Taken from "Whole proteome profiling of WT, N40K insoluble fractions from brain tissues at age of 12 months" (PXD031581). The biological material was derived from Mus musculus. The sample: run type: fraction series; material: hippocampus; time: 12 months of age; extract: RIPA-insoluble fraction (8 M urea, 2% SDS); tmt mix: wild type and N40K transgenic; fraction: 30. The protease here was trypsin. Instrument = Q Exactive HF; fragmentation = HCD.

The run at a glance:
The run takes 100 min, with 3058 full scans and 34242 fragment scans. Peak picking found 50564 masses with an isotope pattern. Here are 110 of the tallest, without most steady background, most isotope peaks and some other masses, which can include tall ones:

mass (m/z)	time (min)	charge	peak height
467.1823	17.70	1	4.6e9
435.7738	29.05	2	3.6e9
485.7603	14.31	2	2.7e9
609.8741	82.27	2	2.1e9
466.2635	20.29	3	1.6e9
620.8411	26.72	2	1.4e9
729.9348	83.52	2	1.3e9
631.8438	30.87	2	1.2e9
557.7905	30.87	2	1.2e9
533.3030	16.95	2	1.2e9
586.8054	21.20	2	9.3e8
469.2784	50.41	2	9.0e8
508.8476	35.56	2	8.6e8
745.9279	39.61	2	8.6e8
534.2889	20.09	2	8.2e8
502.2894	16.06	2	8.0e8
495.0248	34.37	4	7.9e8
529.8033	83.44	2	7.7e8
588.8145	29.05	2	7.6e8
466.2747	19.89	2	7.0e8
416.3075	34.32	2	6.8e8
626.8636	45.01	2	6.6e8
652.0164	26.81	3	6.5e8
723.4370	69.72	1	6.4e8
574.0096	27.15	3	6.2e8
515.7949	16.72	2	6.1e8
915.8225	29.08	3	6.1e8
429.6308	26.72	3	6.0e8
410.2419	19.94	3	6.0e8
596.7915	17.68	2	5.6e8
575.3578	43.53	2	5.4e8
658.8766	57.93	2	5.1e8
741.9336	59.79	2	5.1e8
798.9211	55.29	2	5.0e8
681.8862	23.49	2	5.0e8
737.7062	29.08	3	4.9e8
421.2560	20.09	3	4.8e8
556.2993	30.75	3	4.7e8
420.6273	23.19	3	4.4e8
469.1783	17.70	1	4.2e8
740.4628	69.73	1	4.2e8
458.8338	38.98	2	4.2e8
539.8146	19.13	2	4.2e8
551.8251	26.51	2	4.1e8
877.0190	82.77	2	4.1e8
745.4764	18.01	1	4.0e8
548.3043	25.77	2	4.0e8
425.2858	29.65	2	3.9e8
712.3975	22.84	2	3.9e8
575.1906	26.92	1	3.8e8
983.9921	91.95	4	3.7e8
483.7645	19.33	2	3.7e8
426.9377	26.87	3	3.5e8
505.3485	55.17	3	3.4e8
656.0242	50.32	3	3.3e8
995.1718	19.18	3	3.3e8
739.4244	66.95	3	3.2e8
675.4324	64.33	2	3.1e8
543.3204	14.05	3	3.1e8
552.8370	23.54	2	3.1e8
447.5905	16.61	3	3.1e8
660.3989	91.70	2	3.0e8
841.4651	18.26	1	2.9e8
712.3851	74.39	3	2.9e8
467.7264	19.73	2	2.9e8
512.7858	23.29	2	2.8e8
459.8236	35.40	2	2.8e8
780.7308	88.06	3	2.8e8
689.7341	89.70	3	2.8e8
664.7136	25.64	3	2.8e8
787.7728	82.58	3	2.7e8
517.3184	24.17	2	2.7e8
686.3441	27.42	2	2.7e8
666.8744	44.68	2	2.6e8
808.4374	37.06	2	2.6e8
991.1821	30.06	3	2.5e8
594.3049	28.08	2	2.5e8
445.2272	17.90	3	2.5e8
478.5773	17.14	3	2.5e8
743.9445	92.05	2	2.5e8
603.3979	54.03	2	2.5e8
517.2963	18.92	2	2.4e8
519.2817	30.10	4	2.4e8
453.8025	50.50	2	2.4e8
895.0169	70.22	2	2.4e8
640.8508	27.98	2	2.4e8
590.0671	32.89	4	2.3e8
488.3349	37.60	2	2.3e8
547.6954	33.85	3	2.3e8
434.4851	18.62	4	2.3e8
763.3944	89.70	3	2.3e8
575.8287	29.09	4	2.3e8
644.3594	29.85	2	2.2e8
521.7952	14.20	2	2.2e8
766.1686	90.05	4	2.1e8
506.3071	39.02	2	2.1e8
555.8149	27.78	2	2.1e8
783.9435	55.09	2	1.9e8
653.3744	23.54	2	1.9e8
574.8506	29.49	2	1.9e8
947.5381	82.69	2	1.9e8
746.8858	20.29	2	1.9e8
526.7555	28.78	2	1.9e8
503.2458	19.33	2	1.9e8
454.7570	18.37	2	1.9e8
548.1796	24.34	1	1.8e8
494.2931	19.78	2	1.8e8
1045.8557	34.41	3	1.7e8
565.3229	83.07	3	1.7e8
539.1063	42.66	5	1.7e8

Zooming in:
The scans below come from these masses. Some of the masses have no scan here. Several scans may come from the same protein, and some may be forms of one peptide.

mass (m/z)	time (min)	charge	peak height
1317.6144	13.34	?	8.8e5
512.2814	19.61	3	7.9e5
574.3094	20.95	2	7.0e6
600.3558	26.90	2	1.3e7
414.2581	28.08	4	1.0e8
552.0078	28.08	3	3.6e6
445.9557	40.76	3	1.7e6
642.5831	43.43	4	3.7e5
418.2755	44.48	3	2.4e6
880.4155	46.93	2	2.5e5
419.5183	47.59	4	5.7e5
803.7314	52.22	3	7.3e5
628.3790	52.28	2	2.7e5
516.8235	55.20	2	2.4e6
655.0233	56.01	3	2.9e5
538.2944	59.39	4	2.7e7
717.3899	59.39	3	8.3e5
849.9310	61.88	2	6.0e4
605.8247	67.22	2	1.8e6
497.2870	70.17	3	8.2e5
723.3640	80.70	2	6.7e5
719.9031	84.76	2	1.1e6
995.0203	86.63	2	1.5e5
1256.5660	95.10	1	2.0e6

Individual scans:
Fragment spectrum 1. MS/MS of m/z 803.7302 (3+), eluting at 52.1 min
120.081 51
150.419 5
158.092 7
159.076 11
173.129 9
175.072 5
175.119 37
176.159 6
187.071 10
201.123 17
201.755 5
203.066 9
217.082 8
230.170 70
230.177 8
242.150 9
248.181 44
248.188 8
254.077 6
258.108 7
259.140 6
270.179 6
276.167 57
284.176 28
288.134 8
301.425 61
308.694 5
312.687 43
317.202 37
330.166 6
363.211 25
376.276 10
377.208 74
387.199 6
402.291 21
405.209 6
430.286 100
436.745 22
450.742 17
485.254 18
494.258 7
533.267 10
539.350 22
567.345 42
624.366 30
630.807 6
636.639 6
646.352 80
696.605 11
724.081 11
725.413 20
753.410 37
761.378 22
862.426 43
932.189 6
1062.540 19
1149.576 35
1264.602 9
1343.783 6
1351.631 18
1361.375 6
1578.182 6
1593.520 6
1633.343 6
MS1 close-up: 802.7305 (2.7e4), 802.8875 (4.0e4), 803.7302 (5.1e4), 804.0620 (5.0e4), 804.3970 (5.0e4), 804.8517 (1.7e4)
Best hit: [TMT6plex]-SLHGEFSASDSSLTDIQETR - 99%
From: Signal-induced proliferation-associated 1-like protein 1 (Sipa1l1, Q8C0T5)
Peak assignments:
175.119	y_1
276.167	y_2
405.209	y_3
533.267	y_4
646.352	y_5
761.378	y_6
862.426	y_7
1062.540	y_9
1149.576	y_10
1264.602	y_11
1351.631	y_12
317.202	b_1
430.286	b_2
567.345	b_3
284.176	b_3²⁺
624.366	b_4
312.687	b_4²⁺
753.410	b_5
377.208	b_5²⁺
450.742	b_6²⁺
494.258	b_7²⁺
630.807	b_10²⁺
158.092	y_1-NH3
259.140	y_2-NH3
387.199	y_3-H2O
485.254	b_7-H2O²⁺
402.291	a_2
539.350	a_3
725.413	a_5
159.076	int SA
173.129	int SL-CO
175.072	int SS
187.071	int GE
201.123	int SL
203.066	int SD
217.082	int TD
242.150	int IQ
258.108	int QE
330.166	int LTD
120.081	immonium F
230.170	cleaved tag

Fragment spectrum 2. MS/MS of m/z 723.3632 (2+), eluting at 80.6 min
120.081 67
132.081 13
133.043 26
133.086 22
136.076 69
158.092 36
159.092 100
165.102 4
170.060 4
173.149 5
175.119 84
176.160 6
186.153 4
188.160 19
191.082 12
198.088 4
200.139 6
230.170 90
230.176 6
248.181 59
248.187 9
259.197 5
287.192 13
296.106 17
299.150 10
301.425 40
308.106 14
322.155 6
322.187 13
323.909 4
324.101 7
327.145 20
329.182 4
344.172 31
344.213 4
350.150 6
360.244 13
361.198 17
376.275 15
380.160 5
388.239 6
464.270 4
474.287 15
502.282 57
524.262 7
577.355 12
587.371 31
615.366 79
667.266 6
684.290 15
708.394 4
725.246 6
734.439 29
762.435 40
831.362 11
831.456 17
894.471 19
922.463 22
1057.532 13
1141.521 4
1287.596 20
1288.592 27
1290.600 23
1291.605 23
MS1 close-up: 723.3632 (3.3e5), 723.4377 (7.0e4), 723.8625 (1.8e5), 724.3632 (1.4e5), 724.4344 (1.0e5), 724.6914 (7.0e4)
Best hit: [TMT6plex]-GTNLFC[Carbamidomethyl]YWR - 99%
From: Rhotekin (Rtkn, Q8C6B2)
Peak assignments:
175.119	y_1
361.198	y_2
524.262	y_3
684.290	y_4
831.362	y_5
287.192	b_1
388.239	b_2
502.282	b_3
615.366	b_4
762.435	b_5
922.463	b_6
158.092	y_1-NH3
344.172	y_2-NH3
667.266	y_4-NH3
1141.521	y_8-H2O
259.197	a_1
360.244	a_2
474.287	a_3
587.371	a_4
734.439	a_5
894.471	a_6
296.106	int C[Carbamidomethyl]Y-CO
308.106	int FC[Carbamidomethyl]
322.155	int YW-CO
324.101	int C[Carbamidomethyl]Y
329.182	int TNL
350.150	int YW
120.081	immonium F
133.043	immonium C(cam)
136.076	immonium Y
159.092	immonium W
230.170	cleaved tag

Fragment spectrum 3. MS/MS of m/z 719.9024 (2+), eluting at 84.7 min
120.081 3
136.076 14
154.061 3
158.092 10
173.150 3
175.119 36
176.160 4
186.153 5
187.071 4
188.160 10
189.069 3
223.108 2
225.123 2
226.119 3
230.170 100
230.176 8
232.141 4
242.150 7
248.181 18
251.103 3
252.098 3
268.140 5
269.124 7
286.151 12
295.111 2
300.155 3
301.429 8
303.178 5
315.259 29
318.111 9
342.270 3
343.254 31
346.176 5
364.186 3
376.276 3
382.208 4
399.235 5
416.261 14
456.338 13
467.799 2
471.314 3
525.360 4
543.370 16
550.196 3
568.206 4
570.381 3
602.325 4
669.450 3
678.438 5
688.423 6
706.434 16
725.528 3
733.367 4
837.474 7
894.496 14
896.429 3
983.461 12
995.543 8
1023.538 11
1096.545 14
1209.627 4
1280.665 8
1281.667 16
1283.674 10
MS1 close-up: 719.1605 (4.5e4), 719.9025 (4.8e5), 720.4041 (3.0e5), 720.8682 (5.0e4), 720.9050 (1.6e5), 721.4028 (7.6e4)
Best hit: [TMT6plex]-ILSYMGELQR - 99%
From: Rhotekin (Rtkn, Q8C6B2)
Peak assignments:
175.119	y_1
303.178	y_2
416.261	y_3
602.325	y_5
733.367	y_6
896.429	y_7
983.461	y_8
1096.545	y_9
343.254	b_1
456.338	b_2
543.370	b_3
706.434	b_4
837.474	b_5
894.496	b_6
1023.538	b_7
158.092	y_1-NH3
286.151	y_2-NH3
399.235	y_3-NH3
525.360	b_3-H2O
688.423	b_4-H2O
315.259	a_1
678.438	a_4
995.543	a_7
187.071	int GE
189.069	int MG
223.108	int SY-CO
242.150	int LQ
251.103	int SY
295.111	int YM
300.155	int GEL
318.111	int MGE
346.176	int LSY-H2O
364.186	int LSY
136.076	immonium Y
230.170	cleaved tag

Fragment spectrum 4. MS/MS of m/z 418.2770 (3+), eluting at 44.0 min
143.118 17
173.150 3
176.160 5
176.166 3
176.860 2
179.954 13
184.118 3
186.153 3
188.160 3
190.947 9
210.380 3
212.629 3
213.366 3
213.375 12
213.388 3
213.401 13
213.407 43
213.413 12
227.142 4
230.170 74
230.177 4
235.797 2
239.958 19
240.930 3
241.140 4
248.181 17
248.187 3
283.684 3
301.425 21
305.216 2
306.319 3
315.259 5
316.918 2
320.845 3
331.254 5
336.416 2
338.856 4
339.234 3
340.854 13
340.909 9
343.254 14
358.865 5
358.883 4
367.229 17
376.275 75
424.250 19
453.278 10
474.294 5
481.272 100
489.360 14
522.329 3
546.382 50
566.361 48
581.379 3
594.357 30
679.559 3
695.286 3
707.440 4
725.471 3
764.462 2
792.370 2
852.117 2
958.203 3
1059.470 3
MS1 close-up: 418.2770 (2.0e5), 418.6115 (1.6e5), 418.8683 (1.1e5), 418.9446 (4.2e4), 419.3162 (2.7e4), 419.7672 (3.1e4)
Best hit: [TMT6plex]-HGGLLGIK[TMT6plex] - 99%
From: B-TFIID TATA-box binding protein associated factor 1 (Btaf1, E9QAE3)
Peak assignments:
376.275	y_1
489.360	y_2
546.382	y_3
367.229	b_1
184.118	b_1²⁺
424.250	b_2
212.629	b_2²⁺
481.272	b_3
241.140	b_3²⁺
594.357	b_4
707.440	b_5
764.462	b_6
339.234	a_1
453.278	a_3
566.361	a_4
230.170	cleaved tag

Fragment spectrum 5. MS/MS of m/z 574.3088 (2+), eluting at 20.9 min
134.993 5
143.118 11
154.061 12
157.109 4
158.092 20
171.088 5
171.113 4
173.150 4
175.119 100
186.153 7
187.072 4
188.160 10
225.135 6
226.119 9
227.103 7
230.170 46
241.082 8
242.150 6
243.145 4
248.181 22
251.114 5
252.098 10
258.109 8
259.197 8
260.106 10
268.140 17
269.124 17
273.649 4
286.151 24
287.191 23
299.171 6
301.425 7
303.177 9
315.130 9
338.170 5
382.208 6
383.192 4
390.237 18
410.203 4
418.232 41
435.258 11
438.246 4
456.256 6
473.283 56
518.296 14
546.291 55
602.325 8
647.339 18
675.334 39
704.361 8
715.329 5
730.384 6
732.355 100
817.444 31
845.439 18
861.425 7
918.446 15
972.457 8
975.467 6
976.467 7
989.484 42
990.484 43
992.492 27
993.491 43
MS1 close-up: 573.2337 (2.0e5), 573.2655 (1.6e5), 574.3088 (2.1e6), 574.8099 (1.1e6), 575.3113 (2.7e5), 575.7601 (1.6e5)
Best hit: [TMT6plex]-GMQEGLQR - 99%
From: Tetratricopeptide repeat protein 7B (Ttc7b, E9Q6P5)
Peak assignments:
175.119	y_1
303.177	y_2
473.283	y_4
602.325	y_5
730.384	y_6
861.425	y_7
287.191	b_1
418.232	b_2
546.291	b_3
675.334	b_4
732.355	b_5
845.439	b_6
157.109	y_1-H2O
158.092	y_1-NH3
286.151	y_2-NH3
456.256	y_4-NH3
715.329	b_5-NH3
259.197	a_1
390.237	a_2
518.296	a_3
647.339	a_4
704.361	a_5
817.444	a_6
143.118	int GL-CO
171.113	int GL
187.072	int EG
242.150	int LQ
258.109	int QE
260.106	int MQ
299.171	int GLQ
315.130	int QEG
230.170	cleaved tag

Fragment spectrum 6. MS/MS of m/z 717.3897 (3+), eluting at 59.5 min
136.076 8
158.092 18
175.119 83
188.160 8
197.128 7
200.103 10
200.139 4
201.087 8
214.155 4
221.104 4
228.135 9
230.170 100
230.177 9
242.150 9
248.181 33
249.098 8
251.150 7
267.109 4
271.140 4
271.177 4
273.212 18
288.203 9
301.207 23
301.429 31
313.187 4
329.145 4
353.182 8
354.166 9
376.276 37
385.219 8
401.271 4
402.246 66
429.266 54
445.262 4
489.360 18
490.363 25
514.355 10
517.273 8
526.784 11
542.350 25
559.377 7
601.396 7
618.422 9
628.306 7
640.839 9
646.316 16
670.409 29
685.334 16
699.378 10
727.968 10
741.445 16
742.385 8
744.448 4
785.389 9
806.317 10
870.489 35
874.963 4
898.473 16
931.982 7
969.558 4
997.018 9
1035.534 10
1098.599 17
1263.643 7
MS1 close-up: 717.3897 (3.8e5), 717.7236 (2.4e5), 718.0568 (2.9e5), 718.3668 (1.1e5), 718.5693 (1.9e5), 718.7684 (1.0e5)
Best hit: [TMT6plex]-AQLQAEVEHLREDNLR - 99%
From: Signal-induced proliferation-associated 1-like protein 1 (Sipa1l1, Q8C0T5)
Peak assignments:
175.119	y_1
288.203	y_2
402.246	y_3
517.273	y_4
646.316	y_5
526.784	y_8²⁺
640.839	y_10²⁺
301.207	b_1
429.266	b_2
542.350	b_3
670.409	b_4
741.445	b_5
870.489	b_6
969.558	b_7
1098.599	b_8
874.963	b_13²⁺
931.982	b_14²⁺
158.092	y_1-NH3
271.177	y_2-NH3
385.219	y_3-NH3
628.306	y_5-H2O
785.389	y_6-NH3
898.473	y_7-NH3
1035.534	y_8-NH3
1263.643	y_10-NH3
273.212	a_1
401.271	a_2
514.355	a_3
200.103	int QA
200.139	int NL-CO
201.087	int AE
214.155	int QL-CO
228.135	int NL
242.150	int QL
249.098	int EH-H2O
251.150	int HL
267.109	int EH
313.187	int LQA
329.145	int QAE
230.170	cleaved tag

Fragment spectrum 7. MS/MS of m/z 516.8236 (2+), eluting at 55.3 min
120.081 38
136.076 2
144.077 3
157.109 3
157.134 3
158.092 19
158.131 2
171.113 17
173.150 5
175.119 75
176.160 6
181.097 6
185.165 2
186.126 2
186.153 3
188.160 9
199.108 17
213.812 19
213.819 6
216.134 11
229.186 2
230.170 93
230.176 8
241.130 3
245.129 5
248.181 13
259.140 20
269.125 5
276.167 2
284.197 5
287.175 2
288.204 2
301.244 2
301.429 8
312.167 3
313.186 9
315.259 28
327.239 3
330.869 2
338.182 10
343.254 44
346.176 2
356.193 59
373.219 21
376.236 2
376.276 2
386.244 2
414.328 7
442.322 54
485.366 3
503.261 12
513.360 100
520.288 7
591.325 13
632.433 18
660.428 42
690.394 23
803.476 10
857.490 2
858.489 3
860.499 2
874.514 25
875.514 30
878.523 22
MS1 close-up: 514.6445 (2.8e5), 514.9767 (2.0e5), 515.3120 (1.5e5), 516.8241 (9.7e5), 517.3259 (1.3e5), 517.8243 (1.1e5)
Best hit: [TMT6plex]-LVAFPTR - 99%
From: Guided entry of tail-anchored proteins factor 1 (Get1, Q8K0D7)
Peak assignments:
175.119	y_1
276.167	y_2
373.219	y_3
520.288	y_4
591.325	y_5
690.394	y_6
343.254	b_1
442.322	b_2
513.360	b_3
660.428	b_4
157.109	y_1-H2O
158.092	y_1-NH3
259.140	y_2-NH3
356.193	y_3-NH3
503.261	y_4-NH3
315.259	a_1
414.328	a_2
485.366	a_3
632.433	a_4
171.113	int VA
181.097	int PT-H2O
199.108	int PT
245.129	int FP
346.176	int FPT
120.081	immonium F
230.170	cleaved tag

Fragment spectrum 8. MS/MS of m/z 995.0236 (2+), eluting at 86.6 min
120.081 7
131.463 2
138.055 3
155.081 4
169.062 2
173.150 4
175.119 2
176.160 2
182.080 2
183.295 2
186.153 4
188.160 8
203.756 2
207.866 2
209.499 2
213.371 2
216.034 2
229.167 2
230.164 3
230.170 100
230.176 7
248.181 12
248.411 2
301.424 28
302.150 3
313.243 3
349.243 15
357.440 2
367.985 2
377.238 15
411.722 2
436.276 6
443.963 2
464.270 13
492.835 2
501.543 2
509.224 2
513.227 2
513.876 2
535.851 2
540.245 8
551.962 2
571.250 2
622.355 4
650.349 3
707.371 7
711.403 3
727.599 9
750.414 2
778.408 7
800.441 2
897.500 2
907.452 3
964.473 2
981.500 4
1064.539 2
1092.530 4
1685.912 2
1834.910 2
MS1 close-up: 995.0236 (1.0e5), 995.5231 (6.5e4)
Best hit: [TMT6plex]-FSWGAEGQK[TMT6plex]PGFGY - 99%
From: Isoform 4 of Myelin basic protein (Mbp, P04370-4) (or a close relative)
Peak assignments:
182.080	y_1
540.245	y_5
897.500	y_6
377.238	b_1
464.270	b_2
650.349	b_3
707.371	b_4
778.408	b_5
907.452	b_6
964.473	b_7
1092.530	b_8
349.243	a_1
436.276	a_2
622.355	a_3
750.414	a_5
1064.539	a_8
302.150	int PGF
120.081	immonium F
230.170	cleaved tag

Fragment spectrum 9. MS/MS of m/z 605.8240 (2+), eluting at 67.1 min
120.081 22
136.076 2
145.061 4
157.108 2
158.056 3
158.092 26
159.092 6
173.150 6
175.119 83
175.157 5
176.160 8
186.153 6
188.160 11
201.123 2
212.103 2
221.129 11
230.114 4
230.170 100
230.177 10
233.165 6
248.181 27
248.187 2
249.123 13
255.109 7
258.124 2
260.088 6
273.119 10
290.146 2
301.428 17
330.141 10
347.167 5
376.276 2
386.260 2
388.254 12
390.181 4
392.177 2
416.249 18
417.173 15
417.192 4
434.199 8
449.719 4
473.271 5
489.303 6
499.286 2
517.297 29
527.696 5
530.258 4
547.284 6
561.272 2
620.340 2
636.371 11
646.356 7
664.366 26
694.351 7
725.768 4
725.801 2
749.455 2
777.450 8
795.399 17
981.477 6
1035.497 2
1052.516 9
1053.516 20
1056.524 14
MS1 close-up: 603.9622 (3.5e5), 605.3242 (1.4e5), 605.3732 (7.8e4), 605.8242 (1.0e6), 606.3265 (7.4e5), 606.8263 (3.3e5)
Best hit: [TMT6plex]-WTFLSGDR - 99%
From: Brevican core protein (Bcan, Q61361)
Peak assignments:
175.119	y_1
290.146	y_2
347.167	y_3
434.199	y_4
547.284	y_5
694.351	y_6
795.399	y_7
416.249	b_1
517.297	b_2
664.366	b_3
777.450	b_4
157.108	y_1-H2O
158.092	y_1-NH3
273.119	y_2-NH3
330.141	y_3-NH3
417.173	y_4-NH3
530.258	y_5-NH3
499.286	b_2-H2O
646.356	b_3-H2O
388.254	a_1
489.303	a_2
636.371	a_3
749.455	a_4
145.061	int SG
201.123	int LS
221.129	int TF-CO
249.123	int TF
260.088	int SGD
120.081	immonium F
159.092	immonium W
230.170	cleaved tag

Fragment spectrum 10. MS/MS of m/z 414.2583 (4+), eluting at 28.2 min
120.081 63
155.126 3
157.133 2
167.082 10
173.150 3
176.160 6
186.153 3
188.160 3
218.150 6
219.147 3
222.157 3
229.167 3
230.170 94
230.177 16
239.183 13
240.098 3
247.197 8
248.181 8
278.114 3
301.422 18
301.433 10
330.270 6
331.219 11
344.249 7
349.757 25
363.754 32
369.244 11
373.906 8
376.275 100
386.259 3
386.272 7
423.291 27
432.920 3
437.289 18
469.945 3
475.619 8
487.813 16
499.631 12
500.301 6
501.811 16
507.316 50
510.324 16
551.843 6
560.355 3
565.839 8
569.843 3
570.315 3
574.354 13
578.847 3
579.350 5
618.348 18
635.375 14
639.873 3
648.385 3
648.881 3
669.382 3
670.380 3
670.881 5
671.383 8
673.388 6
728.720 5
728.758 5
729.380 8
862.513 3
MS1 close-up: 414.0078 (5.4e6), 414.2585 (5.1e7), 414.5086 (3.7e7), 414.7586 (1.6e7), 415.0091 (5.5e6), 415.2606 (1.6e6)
Best hit: [TMT6plex]-RK[TMT6plex]FEQMK[TMT6plex] - 98%
From: Polyadenylate-binding protein 1 (Pabpc1, P29341)
Peak assignments:
376.275	y_1
507.316	y_2
635.375	y_3
386.272	b_1
510.324	b_4²⁺
574.354	b_5²⁺
639.873	b_6²⁺
618.348	y_3-NH3
363.754	b_2-NH3²⁺
437.289	b_3-NH3²⁺
501.811	b_4-NH3²⁺
565.839	b_5-NH3²⁺
120.081	immonium F
230.170	cleaved tag

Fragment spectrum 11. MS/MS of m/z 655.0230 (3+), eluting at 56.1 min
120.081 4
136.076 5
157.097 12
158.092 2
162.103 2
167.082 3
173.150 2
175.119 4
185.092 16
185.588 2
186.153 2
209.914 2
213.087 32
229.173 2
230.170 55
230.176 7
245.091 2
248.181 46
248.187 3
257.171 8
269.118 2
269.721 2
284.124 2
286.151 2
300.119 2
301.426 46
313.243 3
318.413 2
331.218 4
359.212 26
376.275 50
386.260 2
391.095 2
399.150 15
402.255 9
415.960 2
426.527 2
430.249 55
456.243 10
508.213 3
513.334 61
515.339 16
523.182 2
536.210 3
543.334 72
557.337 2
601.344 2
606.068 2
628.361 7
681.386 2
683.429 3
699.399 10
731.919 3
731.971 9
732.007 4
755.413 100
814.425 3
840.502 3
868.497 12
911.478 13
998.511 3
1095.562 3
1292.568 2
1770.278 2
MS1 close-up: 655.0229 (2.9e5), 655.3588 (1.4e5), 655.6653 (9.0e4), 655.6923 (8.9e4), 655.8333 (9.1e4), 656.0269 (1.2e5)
Best hit: [TMT6plex]-EALPDLPSPDADHK[TMT6plex] - 99%
From: Centromere/kinetochore protein zw10 homolog (Zw10, O54692)
Peak assignments:
376.275	y_1
513.334	y_2
257.171	y_2²⁺
628.361	y_3
699.399	y_4
814.425	y_5
911.478	y_6
456.243	y_6²⁺
998.511	y_7
1095.562	y_8
359.212	b_1
430.249	b_2
543.334	b_3
755.413	b_5
868.497	b_6
681.386	y_4-H2O
331.218	a_1
402.255	a_2
515.339	a_3
840.502	a_6
157.097	int PS-CO
167.082	int PS-H2O
185.092	int PS
213.087	int PD
284.124	int PDA
300.119	int SPD
399.150	int PDAD
536.210	int PDADH
230.170	cleaved tag

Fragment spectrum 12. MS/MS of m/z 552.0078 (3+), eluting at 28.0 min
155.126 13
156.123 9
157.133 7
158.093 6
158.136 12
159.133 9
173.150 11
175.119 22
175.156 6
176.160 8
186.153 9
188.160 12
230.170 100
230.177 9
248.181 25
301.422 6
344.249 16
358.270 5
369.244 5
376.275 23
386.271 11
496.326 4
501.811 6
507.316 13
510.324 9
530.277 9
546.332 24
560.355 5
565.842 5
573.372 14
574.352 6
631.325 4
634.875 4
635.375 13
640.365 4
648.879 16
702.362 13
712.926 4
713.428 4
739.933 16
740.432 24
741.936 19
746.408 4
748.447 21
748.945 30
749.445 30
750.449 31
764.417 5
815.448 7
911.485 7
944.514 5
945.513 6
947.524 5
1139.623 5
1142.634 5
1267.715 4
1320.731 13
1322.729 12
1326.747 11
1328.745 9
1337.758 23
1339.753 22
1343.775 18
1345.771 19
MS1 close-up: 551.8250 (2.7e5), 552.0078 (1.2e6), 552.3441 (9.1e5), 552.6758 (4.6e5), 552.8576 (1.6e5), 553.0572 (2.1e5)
The same neutral mass as scan 10, in a different charge state and at about the same time. Shared peaks include that scan's b_1, b_4²⁺, b_5²⁺, y_1, y_2 and y_3.
Best hit: [TMT6plex]-RK[TMT6plex]FEQMK[TMT6plex] - 99%
From: Polyadenylate-binding protein 1 (Pabpc1, P29341)
Peak assignments:
376.275	y_1
507.316	y_2
635.375	y_3
764.417	y_4
911.485	y_5
634.875	y_6²⁺
386.271	b_1
510.324	b_4²⁺
574.352	b_5²⁺
746.408	y_4-H2O
501.811	b_4-NH3²⁺
565.842	b_5-NH3²⁺
546.332	p-NH3³⁺
230.170	cleaved tag
Probably co-isolated: [TMT6plex]-QGDTAILR/2 at m/z 551.83, with y_1 175.119, b_3 530.277, y_5 573.372, b_4 631.325, b_5 702.362, b_6 815.448

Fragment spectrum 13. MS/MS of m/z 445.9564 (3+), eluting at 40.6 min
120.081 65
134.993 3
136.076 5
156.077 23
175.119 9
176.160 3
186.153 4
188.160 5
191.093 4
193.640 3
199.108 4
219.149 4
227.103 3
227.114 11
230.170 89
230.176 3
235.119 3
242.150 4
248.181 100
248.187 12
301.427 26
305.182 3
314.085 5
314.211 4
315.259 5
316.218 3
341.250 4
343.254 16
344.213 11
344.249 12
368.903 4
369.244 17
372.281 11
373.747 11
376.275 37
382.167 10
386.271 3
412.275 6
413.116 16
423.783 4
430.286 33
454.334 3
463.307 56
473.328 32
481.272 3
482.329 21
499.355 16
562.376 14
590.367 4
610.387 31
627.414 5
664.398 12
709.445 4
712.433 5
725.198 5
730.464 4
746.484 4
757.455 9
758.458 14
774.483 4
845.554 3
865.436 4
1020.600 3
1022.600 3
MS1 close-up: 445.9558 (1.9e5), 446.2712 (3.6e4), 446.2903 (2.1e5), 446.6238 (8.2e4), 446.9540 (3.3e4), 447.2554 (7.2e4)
Best hit: [TMT6plex]-RLQFVSK[TMT6plex] - 99%
From: Signal-induced proliferation-associated 1-like protein 1 (Sipa1l1, Q8C0T5)
Peak assignments:
376.275	y_1
463.307	y_2
562.376	y_3
709.445	y_4
386.271	b_1
193.640	b_1²⁺
499.355	b_2
627.414	b_3
314.211	b_3²⁺
774.483	b_4
482.329	b_2-NH3
610.387	b_3-NH3
757.455	b_4-NH3
746.484	a_4
120.081	immonium F
230.170	cleaved tag

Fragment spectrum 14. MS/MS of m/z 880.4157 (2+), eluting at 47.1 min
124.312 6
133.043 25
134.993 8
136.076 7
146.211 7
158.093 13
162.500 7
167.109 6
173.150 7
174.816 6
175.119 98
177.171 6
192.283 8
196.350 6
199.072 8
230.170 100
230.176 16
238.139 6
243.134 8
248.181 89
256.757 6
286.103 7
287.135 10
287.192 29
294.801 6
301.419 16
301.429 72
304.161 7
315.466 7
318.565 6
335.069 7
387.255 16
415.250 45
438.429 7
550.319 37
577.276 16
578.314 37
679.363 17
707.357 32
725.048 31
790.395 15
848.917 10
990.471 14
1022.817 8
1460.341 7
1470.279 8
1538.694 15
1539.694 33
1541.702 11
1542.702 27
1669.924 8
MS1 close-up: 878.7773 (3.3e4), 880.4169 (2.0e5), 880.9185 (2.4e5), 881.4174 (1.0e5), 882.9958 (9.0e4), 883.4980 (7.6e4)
Best hit: [TMT6plex]-GQYEM[Oxidation]LSEC[Carbamidomethyl]LER - 99%
From: Tetratricopeptide repeat protein 7B (Ttc7b, E9Q6P5)
Peak assignments:
175.119	y_1
304.161	y_2
577.276	y_4
287.192	b_1
415.250	b_2
578.314	b_3
707.357	b_4
158.093	y_1-NH3
287.135	y_2-NH3
790.395	b_5-CH4SO
387.255	a_2
550.319	a_3
679.363	a_4
133.043	immonium C(cam)
136.076	immonium Y
230.170	cleaved tag

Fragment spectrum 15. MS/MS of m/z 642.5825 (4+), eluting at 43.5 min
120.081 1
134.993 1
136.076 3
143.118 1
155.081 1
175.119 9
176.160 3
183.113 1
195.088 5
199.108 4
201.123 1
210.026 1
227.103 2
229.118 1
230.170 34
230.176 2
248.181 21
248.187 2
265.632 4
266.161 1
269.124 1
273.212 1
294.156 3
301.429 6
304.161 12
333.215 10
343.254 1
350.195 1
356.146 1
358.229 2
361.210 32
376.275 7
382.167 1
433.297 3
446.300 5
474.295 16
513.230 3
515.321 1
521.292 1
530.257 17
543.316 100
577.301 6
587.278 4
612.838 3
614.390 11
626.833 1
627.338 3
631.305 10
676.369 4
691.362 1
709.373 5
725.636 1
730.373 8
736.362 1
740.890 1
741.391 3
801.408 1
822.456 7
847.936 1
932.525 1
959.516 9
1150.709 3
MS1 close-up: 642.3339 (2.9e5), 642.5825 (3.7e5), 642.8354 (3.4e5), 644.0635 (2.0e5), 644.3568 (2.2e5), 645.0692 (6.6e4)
Best hit: [TMT6plex]-QYTSIHHGVVEVDAAVTPEER selected as M+1 - 99%
From: Amyloid-beta precursor protein (App, P12023)
Peak assignments:
175.119	y_1
304.161	y_2
530.257	y_4
265.632	y_4²⁺
631.305	y_5
730.373	y_6
801.408	y_7
358.229	b_1
521.292	b_2
709.373	b_4
822.456	b_5
959.516	b_6
577.301	b_8²⁺
626.833	b_9²⁺
676.369	b_10²⁺
740.890	b_11²⁺
847.936	b_13²⁺
513.230	y_4-NH3
691.362	b_4-H2O
294.156	int HGV
356.146	int PEE
136.076	immonium Y
230.170	cleaved tag
627.338	b_9²⁺ iso1
741.391	b_11²⁺ iso1

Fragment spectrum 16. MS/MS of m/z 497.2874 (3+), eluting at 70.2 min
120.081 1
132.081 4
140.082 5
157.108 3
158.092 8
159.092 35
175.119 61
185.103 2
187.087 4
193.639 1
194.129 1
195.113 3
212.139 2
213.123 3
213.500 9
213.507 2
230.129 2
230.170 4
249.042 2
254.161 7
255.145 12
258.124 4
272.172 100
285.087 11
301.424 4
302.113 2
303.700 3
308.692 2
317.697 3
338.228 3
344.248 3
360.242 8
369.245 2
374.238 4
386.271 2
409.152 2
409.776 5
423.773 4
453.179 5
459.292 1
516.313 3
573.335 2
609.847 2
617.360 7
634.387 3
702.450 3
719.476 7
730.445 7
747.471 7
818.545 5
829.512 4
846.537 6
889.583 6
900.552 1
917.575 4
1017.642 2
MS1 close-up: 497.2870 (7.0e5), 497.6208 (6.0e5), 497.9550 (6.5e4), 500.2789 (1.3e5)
Best hit: [TMT6plex]-RFTLVAWDPR - 99%
From: Serine hydrolase BPHL (Bphl, Q8R164)
Peak assignments:
175.119	y_1
272.172	y_2
386.271	b_1
193.639	b_1²⁺
634.387	b_3
317.697	b_3²⁺
747.471	b_4
374.238	b_4²⁺
846.537	b_5
423.773	b_5²⁺
917.575	b_6
459.292	b_6²⁺
609.847	b_8²⁺
157.108	y_1-H2O
158.092	y_1-NH3
254.161	y_2-H2O
255.145	y_2-NH3
516.313	b_2-NH3
617.360	b_3-NH3
308.692	b_3-H2O²⁺
730.445	b_4-NH3
829.512	b_5-NH3
900.552	b_6-NH3
719.476	a_4
818.545	a_5
889.583	a_6
230.129	int AW-CO
258.124	int AW
302.113	int WD
120.081	immonium F
159.092	immonium W
230.170	cleaved tag

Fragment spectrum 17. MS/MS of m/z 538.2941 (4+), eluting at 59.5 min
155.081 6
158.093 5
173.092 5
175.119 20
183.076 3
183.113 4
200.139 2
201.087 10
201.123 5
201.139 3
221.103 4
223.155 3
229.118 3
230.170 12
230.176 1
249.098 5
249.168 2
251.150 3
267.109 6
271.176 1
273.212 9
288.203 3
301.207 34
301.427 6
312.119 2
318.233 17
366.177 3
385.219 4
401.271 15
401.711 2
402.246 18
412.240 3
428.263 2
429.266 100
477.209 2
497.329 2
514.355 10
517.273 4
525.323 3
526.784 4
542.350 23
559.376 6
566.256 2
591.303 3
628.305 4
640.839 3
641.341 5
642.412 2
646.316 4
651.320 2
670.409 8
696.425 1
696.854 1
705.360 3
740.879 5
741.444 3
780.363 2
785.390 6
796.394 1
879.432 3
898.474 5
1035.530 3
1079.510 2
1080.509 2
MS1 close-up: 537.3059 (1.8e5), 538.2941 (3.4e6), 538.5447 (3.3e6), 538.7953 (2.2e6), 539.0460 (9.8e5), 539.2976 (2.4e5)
Same neutral mass as scan 6, in a different charge state and at about the same time. Recurring here: scan 6's b_5, y_1, y_2, y_3, y_4, y_5, y_8²⁺ and y_10²⁺.
Best hit: [TMT6plex]-AQLQAEVEHLREDNLR - 99%
From: Signal-induced proliferation-associated 1-like protein 1 (Sipa1l1, Q8C0T5)
Peak assignments:
175.119	y_1
288.203	y_2
402.246	y_3
517.273	y_4
646.316	y_5
401.711	y_6²⁺
526.784	y_8²⁺
591.303	y_9²⁺
640.839	y_10²⁺
705.360	y_11²⁺
740.879	y_12²⁺
301.207	b_1
429.266	b_2
542.350	b_3
670.409	b_4
741.444	b_5
158.093	y_1-NH3
271.176	y_2-NH3
385.219	y_3-NH3
628.305	y_5-H2O
785.390	y_6-NH3
898.474	y_7-NH3
1035.530	y_8-NH3
796.394	y_13-NH3²⁺
412.240	b_2-NH3
525.323	b_3-NH3
273.212	a_1
401.271	a_2
514.355	a_3
642.412	a_4
173.092	int AE-CO
183.076	int AE-H2O
201.087	int AE
201.123	int EV-CO
223.155	int HL-CO
229.118	int EV
249.098	int EH-H2O
251.150	int HL
267.109	int EH
366.177	int VEH
230.170	cleaved tag
641.341	y_10²⁺ iso1

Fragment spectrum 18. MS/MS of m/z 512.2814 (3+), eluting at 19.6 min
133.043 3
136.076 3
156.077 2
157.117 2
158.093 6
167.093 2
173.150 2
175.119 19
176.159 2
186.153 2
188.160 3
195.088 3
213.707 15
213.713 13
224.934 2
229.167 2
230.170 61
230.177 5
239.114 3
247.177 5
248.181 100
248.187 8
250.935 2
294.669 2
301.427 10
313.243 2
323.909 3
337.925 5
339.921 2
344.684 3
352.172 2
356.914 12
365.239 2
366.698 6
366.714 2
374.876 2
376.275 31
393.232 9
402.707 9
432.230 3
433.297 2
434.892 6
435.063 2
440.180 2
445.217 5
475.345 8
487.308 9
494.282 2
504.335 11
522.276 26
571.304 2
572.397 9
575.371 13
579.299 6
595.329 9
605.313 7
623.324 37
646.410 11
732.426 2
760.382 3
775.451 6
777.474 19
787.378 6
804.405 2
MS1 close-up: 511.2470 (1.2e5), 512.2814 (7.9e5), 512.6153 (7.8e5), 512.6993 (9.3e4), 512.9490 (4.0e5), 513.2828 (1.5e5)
Best hit: [TMT6plex]-YETHEAAQK[TMT6plex] - 99%
From: a variant or close relative of Polyadenylate-binding protein 1 (Pabpc1, P29341)
Peak assignments:
376.275	y_1
504.335	y_2
575.371	y_3
646.410	y_4
775.451	y_5
393.232	b_1
522.276	b_2
623.324	b_3
760.382	b_4
445.217	b_5²⁺
487.308	y_2-NH3
605.313	b_3-H2O
365.239	a_1
494.282	a_2
595.329	a_3
136.076	immonium Y
230.170	cleaved tag

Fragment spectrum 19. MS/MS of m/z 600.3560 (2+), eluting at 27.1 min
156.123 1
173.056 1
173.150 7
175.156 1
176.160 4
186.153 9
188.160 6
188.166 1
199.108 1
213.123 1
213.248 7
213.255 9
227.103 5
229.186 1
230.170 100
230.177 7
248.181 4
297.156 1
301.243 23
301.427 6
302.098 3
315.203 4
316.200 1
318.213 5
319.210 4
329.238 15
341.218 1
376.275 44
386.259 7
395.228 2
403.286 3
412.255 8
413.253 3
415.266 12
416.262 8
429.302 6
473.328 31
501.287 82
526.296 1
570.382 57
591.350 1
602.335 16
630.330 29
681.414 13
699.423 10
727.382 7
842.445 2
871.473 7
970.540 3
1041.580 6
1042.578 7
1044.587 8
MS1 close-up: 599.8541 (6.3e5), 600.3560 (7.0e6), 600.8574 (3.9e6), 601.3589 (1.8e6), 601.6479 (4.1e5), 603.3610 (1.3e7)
Best hit: [TMT6plex]-VGDEPPK[TMT6plex] - 99%
From: Myeloid leukemia factor 1 (Mlf1, Q9QWV4)
Peak assignments:
376.275	y_1
473.328	y_2
570.382	y_3
699.423	y_4
871.473	y_6
329.238	b_1
386.259	b_2
501.287	b_3
630.330	b_4
727.382	b_5
681.414	y_4-H2O
301.243	a_1
602.335	a_4
591.350	p-H2O²⁺
173.056	int GD
199.108	int EP-CO
227.103	int EP
302.098	int GDE
230.170	cleaved tag

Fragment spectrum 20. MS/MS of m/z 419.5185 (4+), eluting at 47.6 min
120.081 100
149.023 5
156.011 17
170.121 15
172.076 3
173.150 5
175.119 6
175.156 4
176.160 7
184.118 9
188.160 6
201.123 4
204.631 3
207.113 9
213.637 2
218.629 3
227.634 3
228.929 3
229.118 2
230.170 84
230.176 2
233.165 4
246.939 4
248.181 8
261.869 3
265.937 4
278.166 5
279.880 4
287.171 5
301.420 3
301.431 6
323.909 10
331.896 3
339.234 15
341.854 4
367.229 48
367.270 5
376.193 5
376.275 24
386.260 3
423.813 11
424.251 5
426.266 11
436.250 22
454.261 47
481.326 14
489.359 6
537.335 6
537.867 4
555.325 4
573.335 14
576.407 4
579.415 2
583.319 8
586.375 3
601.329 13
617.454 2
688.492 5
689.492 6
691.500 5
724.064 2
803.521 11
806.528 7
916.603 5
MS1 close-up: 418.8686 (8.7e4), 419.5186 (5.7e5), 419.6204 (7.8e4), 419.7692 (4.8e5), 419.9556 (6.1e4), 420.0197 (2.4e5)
Best hit: [TMT6plex]-HSFIDLK[TMT6plex]K[TMT6plex] - 99%
From: Protein FAM171B (Fam171b, Q14CH0)
Peak assignments:
376.275	y_1
367.270	y_2²⁺
423.813	y_3²⁺
481.326	y_4²⁺
537.867	y_5²⁺
367.229	b_1
184.118	b_1²⁺
454.261	b_2
227.634	b_2²⁺
601.329	b_3
436.250	b_2-H2O
218.629	b_2-H2O²⁺
583.319	b_3-H2O
339.234	a_1
426.266	a_2
573.335	a_3
201.123	int ID-CO
229.118	int ID
586.375	int DLK[TMT6plex]
120.081	immonium F
230.170	cleaved tag

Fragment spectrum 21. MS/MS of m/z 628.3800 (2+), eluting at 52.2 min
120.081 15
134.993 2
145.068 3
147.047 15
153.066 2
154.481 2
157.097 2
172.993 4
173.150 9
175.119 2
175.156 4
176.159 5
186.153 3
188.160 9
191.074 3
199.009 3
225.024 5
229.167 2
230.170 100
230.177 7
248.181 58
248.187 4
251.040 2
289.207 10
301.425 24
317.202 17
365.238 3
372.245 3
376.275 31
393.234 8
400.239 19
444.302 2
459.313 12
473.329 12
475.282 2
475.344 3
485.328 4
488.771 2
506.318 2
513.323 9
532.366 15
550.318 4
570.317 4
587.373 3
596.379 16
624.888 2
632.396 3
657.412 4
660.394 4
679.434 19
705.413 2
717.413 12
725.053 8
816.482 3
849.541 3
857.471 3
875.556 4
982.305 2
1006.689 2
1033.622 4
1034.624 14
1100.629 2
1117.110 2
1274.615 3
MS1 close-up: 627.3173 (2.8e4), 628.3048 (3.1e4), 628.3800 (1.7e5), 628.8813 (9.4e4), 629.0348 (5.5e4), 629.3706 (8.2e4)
Best hit: [TMT6plex]-SM[Oxidation]IFGVK[TMT6plex] - 98%
From: Kinase suppressor of Ras 1 (Ksr1, Q61097)
Peak assignments:
376.275	y_1
475.344	y_2
532.366	y_3
679.434	y_4
317.202	b_1
875.556	y_6-CH4SO
400.239	b_2-CH4SO
513.323	b_3-CH4SO
660.394	b_4-CH4SO
717.413	b_5-CH4SO
816.482	b_6-CH4SO
289.207	a_1
596.379	p-CH4SO²⁺
120.081	immonium F
230.170	cleaved tag

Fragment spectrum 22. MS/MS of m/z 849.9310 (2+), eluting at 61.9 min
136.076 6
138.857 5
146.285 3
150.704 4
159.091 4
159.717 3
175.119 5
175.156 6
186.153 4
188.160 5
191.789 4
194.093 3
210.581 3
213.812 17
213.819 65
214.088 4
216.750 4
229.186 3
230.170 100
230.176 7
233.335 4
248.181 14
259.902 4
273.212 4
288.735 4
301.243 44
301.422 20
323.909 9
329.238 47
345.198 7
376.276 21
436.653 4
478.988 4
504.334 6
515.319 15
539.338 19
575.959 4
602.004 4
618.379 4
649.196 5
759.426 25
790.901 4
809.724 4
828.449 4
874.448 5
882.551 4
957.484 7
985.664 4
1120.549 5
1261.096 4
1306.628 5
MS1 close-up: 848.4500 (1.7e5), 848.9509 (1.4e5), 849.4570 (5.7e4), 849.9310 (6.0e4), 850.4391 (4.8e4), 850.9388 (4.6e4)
Best hit: [TMT6plex]-VWYM[Oxidation]DGYYK[TMT6plex] - 99%
From: Noelin-2 (Olfm2, Q8BM13)
Peak assignments:
376.276	y_1
539.338	y_2
759.426	y_4
874.448	y_5
329.238	b_1
515.319	b_2
957.484	y_6-CH4SO
1120.549	y_7-CH4SO
1306.628	y_8-CH4SO
301.243	a_1
136.076	immonium Y
159.091	immonium W
230.170	cleaved tag

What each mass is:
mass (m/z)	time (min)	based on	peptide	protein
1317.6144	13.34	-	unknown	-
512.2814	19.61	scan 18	[TMT6plex]-YETHEAAQK[TMT6plex]	a variant or close relative of Pabpc1
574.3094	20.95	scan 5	[TMT6plex]-GMQEGLQR	Ttc7b
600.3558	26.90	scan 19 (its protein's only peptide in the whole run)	[TMT6plex]-VGDEPPK[TMT6plex]	Mlf1 (rests on one peptide)
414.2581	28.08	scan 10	[TMT6plex]-RK[TMT6plex]FEQMK[TMT6plex]	Pabpc1
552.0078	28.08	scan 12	[TMT6plex]-RK[TMT6plex]FEQMK[TMT6plex]	Pabpc1
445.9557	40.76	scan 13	[TMT6plex]-RLQFVSK[TMT6plex]	Sipa1l1
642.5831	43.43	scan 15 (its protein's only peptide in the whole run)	[TMT6plex]-QYTSIHHGVVEVDAAVTPEER selected as M+1	App (rests on one peptide)
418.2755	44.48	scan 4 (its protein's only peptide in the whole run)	[TMT6plex]-HGGLLGIK[TMT6plex]	Btaf1 (rests on one peptide)
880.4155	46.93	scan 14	[TMT6plex]-GQYEM[Oxidation]LSEC[Carbamidomethyl]LER	Ttc7b
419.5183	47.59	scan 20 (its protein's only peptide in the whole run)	[TMT6plex]-HSFIDLK[TMT6plex]K[TMT6plex]	Fam171b (rests on one peptide)
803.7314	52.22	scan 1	[TMT6plex]-SLHGEFSASDSSLTDIQETR	Sipa1l1
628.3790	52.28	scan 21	[TMT6plex]-SM[Oxidation]IFGVK[TMT6plex]	Ksr1
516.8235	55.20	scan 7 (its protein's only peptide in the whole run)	[TMT6plex]-LVAFPTR	Get1 (rests on one peptide)
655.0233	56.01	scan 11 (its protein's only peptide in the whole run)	[TMT6plex]-EALPDLPSPDADHK[TMT6plex]	Zw10 (rests on one peptide)
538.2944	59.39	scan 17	[TMT6plex]-AQLQAEVEHLREDNLR	Sipa1l1
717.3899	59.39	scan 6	[TMT6plex]-AQLQAEVEHLREDNLR	Sipa1l1
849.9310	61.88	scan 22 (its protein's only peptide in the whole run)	[TMT6plex]-VWYM[Oxidation]DGYYK[TMT6plex]	Olfm2 (rests on one peptide)
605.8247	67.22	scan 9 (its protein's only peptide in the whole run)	[TMT6plex]-WTFLSGDR	Bcan (rests on one peptide)
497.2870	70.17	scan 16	[TMT6plex]-RFTLVAWDPR	Bphl
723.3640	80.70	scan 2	[TMT6plex]-GTNLFC[Carbamidomethyl]YWR	Rtkn
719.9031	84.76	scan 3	[TMT6plex]-ILSYMGELQR	Rtkn
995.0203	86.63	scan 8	[TMT6plex]-FSWGAEGQK[TMT6plex]PGFGY	Mbp (or a close relative)
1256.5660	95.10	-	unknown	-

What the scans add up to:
- Scans 1, 6, 13 and 17: 3 peptides of Signal-induced proliferation-associated 1-like protein 1 (Sipa1l1, Q8C0T5). These scans cover residues 941-947, 1618-1637 and 1741-1756 of its 1782 residues.
- Scans 2 and 3: 2 peptides of Rhotekin (Rtkn, Q8C6B2). These scans cover residues 82-91 and 336-344 of its 564 residues.
- Scans 5 and 14: 2 peptides of Tetratricopeptide repeat protein 7B (Ttc7b, E9Q6P5). These scans cover residues 377-388 and 491-498 of its 843 residues.
- Scans 10, 12 and 18: 2 peptides of Polyadenylate-binding protein 1 (Pabpc1, P29341) or of its close relatives.